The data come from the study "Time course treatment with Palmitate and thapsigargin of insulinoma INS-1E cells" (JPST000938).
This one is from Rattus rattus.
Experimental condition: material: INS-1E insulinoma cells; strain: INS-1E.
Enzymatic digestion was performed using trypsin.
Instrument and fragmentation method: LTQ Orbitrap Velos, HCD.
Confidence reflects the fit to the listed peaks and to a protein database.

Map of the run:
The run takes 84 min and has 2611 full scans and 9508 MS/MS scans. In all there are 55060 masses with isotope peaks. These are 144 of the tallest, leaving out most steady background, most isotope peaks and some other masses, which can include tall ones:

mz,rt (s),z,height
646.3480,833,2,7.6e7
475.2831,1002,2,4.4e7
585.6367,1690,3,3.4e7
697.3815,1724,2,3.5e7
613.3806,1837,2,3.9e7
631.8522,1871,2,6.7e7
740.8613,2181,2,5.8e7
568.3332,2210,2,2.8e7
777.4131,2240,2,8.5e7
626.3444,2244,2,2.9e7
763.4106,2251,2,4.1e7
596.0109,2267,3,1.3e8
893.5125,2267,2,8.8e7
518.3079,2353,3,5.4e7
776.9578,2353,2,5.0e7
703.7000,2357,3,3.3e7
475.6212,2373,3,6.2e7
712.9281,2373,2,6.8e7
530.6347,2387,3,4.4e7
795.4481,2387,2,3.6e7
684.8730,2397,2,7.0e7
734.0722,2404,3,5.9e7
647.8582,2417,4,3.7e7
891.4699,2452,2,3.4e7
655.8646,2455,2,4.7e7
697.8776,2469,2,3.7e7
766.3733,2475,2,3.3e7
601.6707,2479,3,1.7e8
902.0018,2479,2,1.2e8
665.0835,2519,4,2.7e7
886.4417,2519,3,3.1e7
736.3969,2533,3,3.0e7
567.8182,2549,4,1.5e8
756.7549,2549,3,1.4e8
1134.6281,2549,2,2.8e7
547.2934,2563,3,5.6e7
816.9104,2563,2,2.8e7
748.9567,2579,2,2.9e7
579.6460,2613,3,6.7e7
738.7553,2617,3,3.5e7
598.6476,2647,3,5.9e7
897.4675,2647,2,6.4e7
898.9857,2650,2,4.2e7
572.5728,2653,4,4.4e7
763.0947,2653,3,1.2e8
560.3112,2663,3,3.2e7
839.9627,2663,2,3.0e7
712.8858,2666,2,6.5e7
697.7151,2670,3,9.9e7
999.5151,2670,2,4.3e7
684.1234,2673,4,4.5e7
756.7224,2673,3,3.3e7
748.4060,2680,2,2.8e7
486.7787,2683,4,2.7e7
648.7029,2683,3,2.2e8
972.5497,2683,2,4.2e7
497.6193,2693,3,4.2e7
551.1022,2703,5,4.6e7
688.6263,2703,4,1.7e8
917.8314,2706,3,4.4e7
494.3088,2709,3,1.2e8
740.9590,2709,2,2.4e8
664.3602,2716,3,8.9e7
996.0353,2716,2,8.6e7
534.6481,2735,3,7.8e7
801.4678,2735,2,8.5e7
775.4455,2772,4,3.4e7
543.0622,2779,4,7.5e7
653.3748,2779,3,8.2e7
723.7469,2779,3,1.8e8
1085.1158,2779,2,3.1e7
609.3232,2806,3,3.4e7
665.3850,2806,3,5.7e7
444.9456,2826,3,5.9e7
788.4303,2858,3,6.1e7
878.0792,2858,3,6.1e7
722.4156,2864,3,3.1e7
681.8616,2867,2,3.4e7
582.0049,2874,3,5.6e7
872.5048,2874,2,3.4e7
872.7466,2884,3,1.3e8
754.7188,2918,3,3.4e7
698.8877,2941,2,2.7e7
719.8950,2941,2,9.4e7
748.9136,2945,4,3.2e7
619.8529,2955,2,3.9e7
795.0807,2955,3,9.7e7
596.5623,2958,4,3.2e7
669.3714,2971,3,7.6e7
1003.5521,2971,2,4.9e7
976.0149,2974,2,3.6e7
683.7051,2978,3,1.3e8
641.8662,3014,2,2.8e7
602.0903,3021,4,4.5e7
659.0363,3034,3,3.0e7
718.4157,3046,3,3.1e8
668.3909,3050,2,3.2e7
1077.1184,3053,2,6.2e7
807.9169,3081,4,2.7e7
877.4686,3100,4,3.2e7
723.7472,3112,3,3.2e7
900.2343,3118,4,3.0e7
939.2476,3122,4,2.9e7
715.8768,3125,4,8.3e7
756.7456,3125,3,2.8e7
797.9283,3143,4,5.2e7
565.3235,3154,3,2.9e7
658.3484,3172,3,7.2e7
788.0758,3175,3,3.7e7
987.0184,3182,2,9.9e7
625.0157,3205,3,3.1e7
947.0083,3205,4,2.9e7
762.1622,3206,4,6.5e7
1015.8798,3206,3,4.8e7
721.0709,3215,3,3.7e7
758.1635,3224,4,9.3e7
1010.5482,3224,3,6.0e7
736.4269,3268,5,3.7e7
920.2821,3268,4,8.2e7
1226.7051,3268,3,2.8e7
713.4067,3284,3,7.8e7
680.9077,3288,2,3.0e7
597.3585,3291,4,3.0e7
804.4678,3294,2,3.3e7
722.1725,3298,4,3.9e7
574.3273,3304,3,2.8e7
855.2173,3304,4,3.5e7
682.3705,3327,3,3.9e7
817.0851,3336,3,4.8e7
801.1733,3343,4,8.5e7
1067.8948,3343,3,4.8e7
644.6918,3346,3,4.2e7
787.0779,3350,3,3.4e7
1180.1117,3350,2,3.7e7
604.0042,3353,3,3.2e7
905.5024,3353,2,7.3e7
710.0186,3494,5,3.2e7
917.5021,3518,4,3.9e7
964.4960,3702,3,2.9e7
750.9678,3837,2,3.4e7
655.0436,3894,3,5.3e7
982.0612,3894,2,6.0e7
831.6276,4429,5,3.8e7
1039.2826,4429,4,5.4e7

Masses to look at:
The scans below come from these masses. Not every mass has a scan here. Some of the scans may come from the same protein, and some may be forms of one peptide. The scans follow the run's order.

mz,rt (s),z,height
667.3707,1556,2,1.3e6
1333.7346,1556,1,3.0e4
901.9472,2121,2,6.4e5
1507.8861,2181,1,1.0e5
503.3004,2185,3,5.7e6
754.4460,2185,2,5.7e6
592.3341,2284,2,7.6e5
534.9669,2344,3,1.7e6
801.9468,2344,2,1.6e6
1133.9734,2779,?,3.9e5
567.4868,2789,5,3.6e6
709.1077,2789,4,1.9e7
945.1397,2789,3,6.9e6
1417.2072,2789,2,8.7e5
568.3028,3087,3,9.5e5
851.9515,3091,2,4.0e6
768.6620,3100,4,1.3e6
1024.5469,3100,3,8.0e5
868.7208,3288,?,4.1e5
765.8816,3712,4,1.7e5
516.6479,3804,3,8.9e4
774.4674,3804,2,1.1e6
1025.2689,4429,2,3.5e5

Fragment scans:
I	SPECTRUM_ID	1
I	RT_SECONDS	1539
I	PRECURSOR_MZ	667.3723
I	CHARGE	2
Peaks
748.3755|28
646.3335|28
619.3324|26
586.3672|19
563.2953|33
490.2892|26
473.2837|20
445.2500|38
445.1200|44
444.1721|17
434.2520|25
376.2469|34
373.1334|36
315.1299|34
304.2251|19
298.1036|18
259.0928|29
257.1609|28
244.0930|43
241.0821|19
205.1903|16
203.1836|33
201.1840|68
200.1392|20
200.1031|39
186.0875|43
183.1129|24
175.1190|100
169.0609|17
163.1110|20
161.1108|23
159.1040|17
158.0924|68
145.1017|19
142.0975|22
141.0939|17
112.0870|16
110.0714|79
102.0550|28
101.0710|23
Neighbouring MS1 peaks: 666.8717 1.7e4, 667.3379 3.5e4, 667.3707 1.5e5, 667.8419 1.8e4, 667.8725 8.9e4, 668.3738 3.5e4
Proposed peptide: [iTRAQ8plex]-ANEEIAQVR
Probability: 0.99
Protein: Transforming, acidic coiled-coil containing protein 3, isoform CRA_a (Tacc3, A6IK54, Rattus norvegicus)
Fragment ions: 101.07: imm(Q) | 102.06: imm(E) | 112.09: imm(R-NH3) | 158.09: y1-NH3 | 175.12: y1 | 257.16: y2-NH3 | 373.13: int. NEE | 376.25: b1 | 473.28: y4 | 490.29: b2 | 586.37: y5 | 619.33: b3 | 748.38: b4

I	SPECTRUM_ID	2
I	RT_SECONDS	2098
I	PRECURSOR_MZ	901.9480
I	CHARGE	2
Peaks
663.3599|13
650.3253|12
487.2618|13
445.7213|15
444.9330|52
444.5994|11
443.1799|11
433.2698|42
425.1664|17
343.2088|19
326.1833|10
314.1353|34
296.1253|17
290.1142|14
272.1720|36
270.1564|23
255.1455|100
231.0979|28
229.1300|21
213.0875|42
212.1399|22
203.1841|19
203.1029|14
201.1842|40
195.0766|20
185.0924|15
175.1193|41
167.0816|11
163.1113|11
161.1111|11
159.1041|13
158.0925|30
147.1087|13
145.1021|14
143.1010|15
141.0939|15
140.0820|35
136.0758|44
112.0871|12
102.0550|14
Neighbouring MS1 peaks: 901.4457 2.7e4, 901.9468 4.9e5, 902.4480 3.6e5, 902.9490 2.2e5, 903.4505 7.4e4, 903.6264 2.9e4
Proposed peptide: [iTRAQ8plex]-QTETEM[Oxidation]LYGSAPR
Probability: 0.99
Protein: Protein regulator of cytokinesis 1 (Prc1, A0A8I6APJ5, Rattus norvegicus)
Fragment ions: 102.06: imm(E) | 112.09: imm(R-NH3) | 136.08: imm(Y) | 158.09: y1-NH3 | 175.12: y1 | 255.15: y2-NH3 | 272.17: y2 | 326.18: y3-NH3 | 343.21: y3 | 433.27: b1 | 487.26: y5 | 650.33: y6 | 663.36: b3

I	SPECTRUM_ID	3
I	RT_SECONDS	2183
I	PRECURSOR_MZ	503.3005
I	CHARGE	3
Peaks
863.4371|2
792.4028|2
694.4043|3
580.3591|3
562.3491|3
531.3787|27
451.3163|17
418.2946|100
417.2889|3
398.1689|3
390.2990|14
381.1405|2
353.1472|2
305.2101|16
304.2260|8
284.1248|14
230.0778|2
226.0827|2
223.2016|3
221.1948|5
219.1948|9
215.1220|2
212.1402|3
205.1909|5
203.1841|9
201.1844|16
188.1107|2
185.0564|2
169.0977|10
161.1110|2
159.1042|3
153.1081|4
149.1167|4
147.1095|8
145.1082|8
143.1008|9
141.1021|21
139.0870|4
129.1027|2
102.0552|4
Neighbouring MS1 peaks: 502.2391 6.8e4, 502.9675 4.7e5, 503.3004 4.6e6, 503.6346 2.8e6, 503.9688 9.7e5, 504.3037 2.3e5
Proposed peptide: [iTRAQ8plex]-LIPADNEK[iTRAQ8plex]
Probability: 0.99
Protein: Dihydrolipoyllysine-residue acetyltransferase component of pyruvate dehydrogenase complex, mitochondrial (Dlat, P08461, Rattus norvegicus)
Fragment ions: 102.06: imm(E) | 141.10: int. PA-CO | 169.10: int. PA | 230.08: int. DN | 284.12: int. PAD | 305.21: cleaved tag | 390.30: a1 | 398.17: int. PADN | 418.29: b1 | 451.32: y1 | 531.38: b2 | 562.35: y2-H2O | 580.36: y2 | 694.40: y3 | 792.40: y4-NH3 | 863.44: y5-NH3

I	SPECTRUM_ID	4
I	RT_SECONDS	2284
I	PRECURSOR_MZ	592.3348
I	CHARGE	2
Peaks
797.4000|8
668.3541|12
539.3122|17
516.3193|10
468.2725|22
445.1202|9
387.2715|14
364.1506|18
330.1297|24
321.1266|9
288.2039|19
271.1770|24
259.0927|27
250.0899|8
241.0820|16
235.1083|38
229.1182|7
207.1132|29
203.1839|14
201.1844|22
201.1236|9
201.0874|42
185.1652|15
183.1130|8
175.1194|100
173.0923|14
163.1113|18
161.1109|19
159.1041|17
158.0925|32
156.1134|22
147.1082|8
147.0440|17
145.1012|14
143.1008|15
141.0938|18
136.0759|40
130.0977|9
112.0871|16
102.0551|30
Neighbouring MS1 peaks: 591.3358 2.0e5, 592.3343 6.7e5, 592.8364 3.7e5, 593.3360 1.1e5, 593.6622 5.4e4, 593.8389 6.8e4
Proposed peptide: [iTRAQ8plex]-YAEEVIR
Probability: 0.99
Protein: Haloacid dehalogenase like hydrolase domain containing 5 (Hdhd5, D3ZQB6, Rattus norvegicus)
Fragment ions: 102.06: imm(E) | 112.09: imm(R-NH3) | 136.08: imm(Y) | 158.09: y1-NH3 | 175.12: y1 | 271.18: y2-NH3 | 288.20: y2 | 330.13: int. AEE | 387.27: y3 | 468.27: b1 | 516.32: y4 | 539.31: b2 | 668.35: b3 | 797.40: b4

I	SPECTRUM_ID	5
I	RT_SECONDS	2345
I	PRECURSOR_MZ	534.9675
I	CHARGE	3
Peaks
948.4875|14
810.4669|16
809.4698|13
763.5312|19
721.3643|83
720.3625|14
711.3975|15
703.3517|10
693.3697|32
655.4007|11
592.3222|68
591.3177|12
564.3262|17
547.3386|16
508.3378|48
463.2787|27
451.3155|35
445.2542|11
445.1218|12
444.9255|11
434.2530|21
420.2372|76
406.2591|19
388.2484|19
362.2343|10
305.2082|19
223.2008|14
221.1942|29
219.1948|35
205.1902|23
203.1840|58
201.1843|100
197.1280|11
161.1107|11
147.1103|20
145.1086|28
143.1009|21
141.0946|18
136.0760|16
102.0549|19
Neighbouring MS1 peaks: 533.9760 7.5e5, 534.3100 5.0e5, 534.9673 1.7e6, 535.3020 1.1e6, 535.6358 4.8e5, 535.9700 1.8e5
Proposed peptide: [iTRAQ8plex]-TGEEINFGK[iTRAQ8plex]
Probability: 0.99
Protein: Double-strand break repair protein MRE11 (Mre11, Q9JIM0, Rattus norvegicus)
Fragment ions: 102.05: imm(E) | 305.21: cleaved tag | 406.26: b1 | 451.32: y1 | 463.28: b2 | 508.34: y2 | 564.33: a3 | 592.32: b3 | 655.40: y3 | 693.37: a4 | 703.35: b4-H2O | 721.36: b4 | 948.49: b6

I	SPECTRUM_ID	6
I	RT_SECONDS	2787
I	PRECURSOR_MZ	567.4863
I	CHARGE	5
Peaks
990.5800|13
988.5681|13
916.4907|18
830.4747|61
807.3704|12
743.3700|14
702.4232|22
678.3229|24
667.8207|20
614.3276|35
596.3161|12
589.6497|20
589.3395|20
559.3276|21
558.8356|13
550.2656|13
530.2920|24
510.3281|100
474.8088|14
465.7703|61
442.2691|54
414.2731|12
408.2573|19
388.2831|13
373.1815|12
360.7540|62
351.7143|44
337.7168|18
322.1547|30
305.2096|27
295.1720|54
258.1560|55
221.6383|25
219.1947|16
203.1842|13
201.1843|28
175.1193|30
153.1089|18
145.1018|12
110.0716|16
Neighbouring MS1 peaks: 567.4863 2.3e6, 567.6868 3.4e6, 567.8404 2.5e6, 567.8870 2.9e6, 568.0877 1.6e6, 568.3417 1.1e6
Proposed peptide: [iTRAQ8plex]-HFILDEC[Carbamidomethyl]DK[iTRAQ8plex]M[Oxidation]LEQLDM[Oxidation]R
Probability: 0.99
Protein: Spliceosome RNA helicase Ddx39b (Ddx39b, Q63413, Rattus norvegicus)
Fragment ions: 110.07: imm(H) | 175.12: y1 | 221.64: b1^2 | 258.16: y2-CH4SO | 295.17: b2^2 | 305.21: cleaved tag | 322.15: y2 | 351.71: b3^2 | 373.18: y3-CH4SO | 408.26: b4^2 | 414.27: a1 | 442.27: b1 | 465.77: b5^2 | 530.29: b6^2 | 550.27: y4 | 589.34: b2 | 589.65: b9^3 | 614.33: y5-CH4SO | 667.82: b8^2 | 678.32: y5 | 702.42: b3 | 743.37: y6-CH4SO | 807.37: y6

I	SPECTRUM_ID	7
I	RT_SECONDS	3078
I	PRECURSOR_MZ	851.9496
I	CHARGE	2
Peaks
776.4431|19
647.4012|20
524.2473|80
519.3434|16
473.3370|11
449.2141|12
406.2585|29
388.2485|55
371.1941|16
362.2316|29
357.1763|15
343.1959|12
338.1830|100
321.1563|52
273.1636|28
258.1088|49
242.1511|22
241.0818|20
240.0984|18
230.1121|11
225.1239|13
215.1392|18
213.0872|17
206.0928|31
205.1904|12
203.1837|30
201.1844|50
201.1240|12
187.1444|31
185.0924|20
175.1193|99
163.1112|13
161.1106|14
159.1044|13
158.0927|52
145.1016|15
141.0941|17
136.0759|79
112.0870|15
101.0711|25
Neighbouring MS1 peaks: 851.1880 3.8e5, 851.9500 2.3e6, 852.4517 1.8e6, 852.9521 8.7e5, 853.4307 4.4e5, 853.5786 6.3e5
Proposed peptide: [iTRAQ8plex]-TLQEVLTM[Oxidation]EYR
Probability: 0.99
Protein: 3-hydroxyisobutyryl-CoA hydrolase, mitochondrial (Hibch, Q5XIE6, Rattus norvegicus)
Fragment ions: 101.07: imm(Q) | 112.09: imm(R-NH3) | 136.08: imm(Y) | 158.09: y1-NH3 | 175.12: y1 | 187.14: int. LT-CO | 215.14: int. LT | 230.11: int. QE-CO | 240.10: int. QE-H2O | 242.15: int. LQ | 258.11: int. QE | 321.16: y2-NH3 | 338.18: y2 | 357.18: int. QEV | 371.19: int. LQE | 406.26: b1 | 449.21: y3-H2O | 519.34: b2 | 647.40: b3 | 776.44: b4

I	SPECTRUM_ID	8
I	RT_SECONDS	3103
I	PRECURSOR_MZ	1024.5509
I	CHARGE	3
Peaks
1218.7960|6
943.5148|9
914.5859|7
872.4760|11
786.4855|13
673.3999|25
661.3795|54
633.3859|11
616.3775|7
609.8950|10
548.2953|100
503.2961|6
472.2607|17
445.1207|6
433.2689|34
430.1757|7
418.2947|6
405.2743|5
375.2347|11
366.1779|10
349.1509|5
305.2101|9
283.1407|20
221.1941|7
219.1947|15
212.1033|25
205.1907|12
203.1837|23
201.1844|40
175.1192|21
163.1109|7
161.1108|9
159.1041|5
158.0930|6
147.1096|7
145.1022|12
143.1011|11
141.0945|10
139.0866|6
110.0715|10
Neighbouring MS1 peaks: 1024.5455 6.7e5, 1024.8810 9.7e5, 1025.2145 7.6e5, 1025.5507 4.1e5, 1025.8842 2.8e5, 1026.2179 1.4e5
Proposed peptide: [iTRAQ8plex]-QDLPNAM[Oxidation]AISEM[Oxidation]TDK[iTRAQ8plex]LGLQSLR
Probability: 0.99
Protein: ADP-ribosylation factor 4 (Arf4, P61751, Rattus norvegicus)
Fragment ions: 158.09: y1-NH3 | 175.12: y1 | 212.10: int. PN | 283.14: int. PNA | 305.21: cleaved tag | 375.23: y3 | 405.27: a1 | 430.18: int. PNAM[Oxidation] | 433.27: b1 | 503.30: y4 | 548.30: b2 | 609.90: y8^2 | 616.38: y5 | 633.39: a3 | 661.38: b3 | 673.40: y6 | 786.49: y7 | 872.48: b5 | 943.51: b6 | 1218.80: y8

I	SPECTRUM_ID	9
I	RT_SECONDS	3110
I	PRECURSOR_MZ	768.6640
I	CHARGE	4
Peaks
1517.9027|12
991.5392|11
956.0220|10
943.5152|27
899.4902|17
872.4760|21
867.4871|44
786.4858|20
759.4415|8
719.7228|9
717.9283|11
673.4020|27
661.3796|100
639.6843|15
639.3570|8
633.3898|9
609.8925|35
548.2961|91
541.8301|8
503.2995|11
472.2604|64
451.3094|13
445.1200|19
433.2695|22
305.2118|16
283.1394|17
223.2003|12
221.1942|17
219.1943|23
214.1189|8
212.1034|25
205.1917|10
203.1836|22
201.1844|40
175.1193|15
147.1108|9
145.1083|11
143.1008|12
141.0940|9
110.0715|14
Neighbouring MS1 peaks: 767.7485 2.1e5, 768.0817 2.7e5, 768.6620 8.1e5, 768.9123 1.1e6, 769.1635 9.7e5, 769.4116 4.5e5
The same neutral mass as scan 8, at another charge and at about the same time. Recurring here: scan 8's b3, b5, b6, y1, y4, y6, y7 and y8^2.
Proposed peptide: [iTRAQ8plex]-QDLPNAM[Oxidation]AISEM[Oxidation]TDK[iTRAQ8plex]LGLQSLR
Probability: 0.99
Protein: ADP-ribosylation factor 4 (Arf4, P61751, Rattus norvegicus)
Fragment ions: 175.12: y1 | 212.10: int. PN | 283.14: int. PNA | 305.21: cleaved tag | 433.27: b1 | 503.30: y4 | 548.30: b2 | 609.89: y8^2 | 633.39: a3 | 661.38: b3 | 673.40: y6 | 717.93: y10^2 | 786.49: y7 | 867.49: y13-CH4SO^2 | 872.48: b5 | 899.49: y13^2 | 943.52: b6 | 956.02: y14^2 | 991.54: y15^2 | 1517.90: y11-CH4SO

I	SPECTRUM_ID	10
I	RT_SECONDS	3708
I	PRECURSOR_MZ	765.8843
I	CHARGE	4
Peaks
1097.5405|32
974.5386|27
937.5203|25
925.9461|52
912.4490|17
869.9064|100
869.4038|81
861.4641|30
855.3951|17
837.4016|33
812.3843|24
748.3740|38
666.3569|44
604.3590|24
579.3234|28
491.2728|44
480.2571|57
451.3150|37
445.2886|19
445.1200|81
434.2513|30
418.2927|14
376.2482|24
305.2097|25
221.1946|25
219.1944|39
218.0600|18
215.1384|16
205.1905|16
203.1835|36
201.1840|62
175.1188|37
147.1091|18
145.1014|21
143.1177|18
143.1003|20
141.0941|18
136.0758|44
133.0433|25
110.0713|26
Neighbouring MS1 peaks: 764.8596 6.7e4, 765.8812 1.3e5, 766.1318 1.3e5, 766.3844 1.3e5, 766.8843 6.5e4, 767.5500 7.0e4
Proposed peptide: [iTRAQ8plex]-ADQELLM[Oxidation]YSHDNIIC[Carbamidomethyl]GITSVAFSR
Probability: 0.99
Protein: Guanine nucleotide-binding protein G(I)/G(S)/G(T) subunit beta-2 (Gnb2, P54313, Rattus norvegicus)
Fragment ions: 110.07: imm(H) | 133.04: imm(C(cam)) | 136.08: imm(Y) | 175.12: y1 | 215.14: int. IT | 218.06: int. C[Carbamidomethyl]G | 305.21: cleaved tag | 376.25: b1 | 480.26: y4 | 491.27: b2 | 579.32: y5 | 666.36: y6 | 748.37: b4 | 812.38: b11^2 | 861.46: b5 | 869.40: b12^2 | 869.91: b12^2 M+1 | 925.95: b13^2 | 937.52: y9 | 974.54: b6 | 1097.54: y10

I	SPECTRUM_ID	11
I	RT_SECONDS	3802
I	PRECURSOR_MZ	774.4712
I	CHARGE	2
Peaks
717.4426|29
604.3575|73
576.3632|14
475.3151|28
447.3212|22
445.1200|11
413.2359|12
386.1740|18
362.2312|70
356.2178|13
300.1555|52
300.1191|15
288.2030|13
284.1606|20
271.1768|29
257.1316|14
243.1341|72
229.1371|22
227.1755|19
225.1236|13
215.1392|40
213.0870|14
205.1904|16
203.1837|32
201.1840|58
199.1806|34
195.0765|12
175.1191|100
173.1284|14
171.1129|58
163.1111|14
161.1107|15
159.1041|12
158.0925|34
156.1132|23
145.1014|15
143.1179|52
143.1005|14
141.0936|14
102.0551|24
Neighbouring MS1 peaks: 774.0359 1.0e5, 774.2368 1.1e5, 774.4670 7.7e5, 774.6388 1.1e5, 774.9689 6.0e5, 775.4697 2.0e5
Proposed peptide: [iTRAQ8plex]-GLELLETSLLR
Probability: 0.99
Protein: FKBP-associated protein, isoform CRA_a (Glmn, A6KPI8, Rattus norvegicus)
Fragment ions: 102.06: imm(E) | 158.09: y1-NH3 | 175.12: y1 | 271.18: y2-NH3 | 288.20: y2 | 356.22: int. LEL | 362.23: b1 | 447.32: a2 | 475.32: b2 | 576.36: a3 | 604.36: b3 | 717.44: b4

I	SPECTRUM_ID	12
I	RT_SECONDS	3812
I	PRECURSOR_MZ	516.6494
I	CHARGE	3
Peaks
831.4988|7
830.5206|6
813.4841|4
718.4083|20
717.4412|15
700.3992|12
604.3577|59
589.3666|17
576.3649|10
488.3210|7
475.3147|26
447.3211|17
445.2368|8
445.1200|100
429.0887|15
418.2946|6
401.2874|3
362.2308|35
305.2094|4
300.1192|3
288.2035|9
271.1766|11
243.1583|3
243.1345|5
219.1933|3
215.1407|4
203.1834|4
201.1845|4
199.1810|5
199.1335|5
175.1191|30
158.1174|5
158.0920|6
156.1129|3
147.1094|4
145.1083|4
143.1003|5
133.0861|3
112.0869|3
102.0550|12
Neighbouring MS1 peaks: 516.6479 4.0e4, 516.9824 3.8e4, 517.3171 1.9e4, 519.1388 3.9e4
Same neutral mass as scan 11, in a different charge state and at about the same time. The peaks in common include that scan's b1, b2, b3, b4, y1 and y2.
Proposed peptide: [iTRAQ8plex]-GLELLETSLLR
Probability: 0.99
Protein: FKBP-associated protein, isoform CRA_a (Glmn, A6KPI8, Rattus norvegicus)
Fragment ions: 102.06: imm(E) | 112.09: imm(R-NH3) | 158.09: y1-NH3 | 175.12: y1 | 215.14: int. LE-CO | 243.13: int. LE | 271.18: y2-NH3 | 288.20: y2 | 305.21: cleaved tag | 362.23: b1 | 401.29: y3 | 447.32: a2 | 475.31: b2 | 488.32: y4 | 576.36: a3 | 589.37: y5 | 604.36: b3 | 700.40: y6-H2O | 717.44: b4 | 718.41: y6 | 813.48: y7-H2O | 830.52: b5 | 831.50: y7

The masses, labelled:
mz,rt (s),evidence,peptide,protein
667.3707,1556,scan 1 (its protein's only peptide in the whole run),[iTRAQ8plex]-ANEEIAQVR,Tacc3 (rests on one peptide)
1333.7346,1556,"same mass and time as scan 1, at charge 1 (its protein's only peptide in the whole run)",[iTRAQ8plex]-ANEEIAQVR,Tacc3 (rests on one peptide)
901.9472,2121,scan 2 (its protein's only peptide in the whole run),[iTRAQ8plex]-QTETEM[Oxidation]LYGSAPR,Prc1 (rests on one peptide)
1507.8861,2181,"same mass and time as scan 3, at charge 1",[iTRAQ8plex]-LIPADNEK[iTRAQ8plex],Dlat
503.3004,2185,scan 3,[iTRAQ8plex]-LIPADNEK[iTRAQ8plex],Dlat
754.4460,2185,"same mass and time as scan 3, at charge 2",[iTRAQ8plex]-LIPADNEK[iTRAQ8plex],Dlat
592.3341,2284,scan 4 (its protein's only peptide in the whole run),[iTRAQ8plex]-YAEEVIR,Hdhd5 (rests on one peptide)
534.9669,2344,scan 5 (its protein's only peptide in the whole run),[iTRAQ8plex]-TGEEINFGK[iTRAQ8plex],Mre11 (rests on one peptide)
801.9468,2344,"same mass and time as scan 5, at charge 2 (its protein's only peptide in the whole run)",[iTRAQ8plex]-TGEEINFGK[iTRAQ8plex],Mre11 (rests on one peptide)
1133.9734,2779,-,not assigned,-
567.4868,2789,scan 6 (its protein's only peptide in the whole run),[iTRAQ8plex]-HFILDEC[Carbamidomethyl]DK[iTRAQ8plex]M[Oxidation]LEQLDM[Oxidation]R,Ddx39b (rests on one peptide)
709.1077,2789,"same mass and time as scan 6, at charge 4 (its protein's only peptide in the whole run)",[iTRAQ8plex]-HFILDEC[Carbamidomethyl]DK[iTRAQ8plex]M[Oxidation]LEQLDM[Oxidation]R,Ddx39b (rests on one peptide)
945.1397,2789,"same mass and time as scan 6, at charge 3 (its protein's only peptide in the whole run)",[iTRAQ8plex]-HFILDEC[Carbamidomethyl]DK[iTRAQ8plex]M[Oxidation]LEQLDM[Oxidation]R,Ddx39b (rests on one peptide)
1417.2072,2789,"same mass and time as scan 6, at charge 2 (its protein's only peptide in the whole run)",[iTRAQ8plex]-HFILDEC[Carbamidomethyl]DK[iTRAQ8plex]M[Oxidation]LEQLDM[Oxidation]R,Ddx39b (rests on one peptide)
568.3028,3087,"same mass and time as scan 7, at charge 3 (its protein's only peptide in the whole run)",[iTRAQ8plex]-TLQEVLTM[Oxidation]EYR,Hibch (rests on one peptide)
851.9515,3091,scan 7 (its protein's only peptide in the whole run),[iTRAQ8plex]-TLQEVLTM[Oxidation]EYR,Hibch (rests on one peptide)
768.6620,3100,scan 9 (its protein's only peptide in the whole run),[iTRAQ8plex]-QDLPNAM[Oxidation]AISEM[Oxidation]TDK[iTRAQ8plex]LGLQSLR,Arf4 (rests on one peptide)
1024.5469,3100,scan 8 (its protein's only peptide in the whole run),[iTRAQ8plex]-QDLPNAM[Oxidation]AISEM[Oxidation]TDK[iTRAQ8plex]LGLQSLR,Arf4 (rests on one peptide)
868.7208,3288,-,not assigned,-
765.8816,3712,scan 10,[iTRAQ8plex]-ADQELLM[Oxidation]YSHDNIIC[Carbamidomethyl]GITSVAFSR,Gnb2
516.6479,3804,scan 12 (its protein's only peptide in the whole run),[iTRAQ8plex]-GLELLETSLLR,Glmn (rests on one peptide)
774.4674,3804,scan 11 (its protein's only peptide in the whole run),[iTRAQ8plex]-GLELLETSLLR,Glmn (rests on one peptide)
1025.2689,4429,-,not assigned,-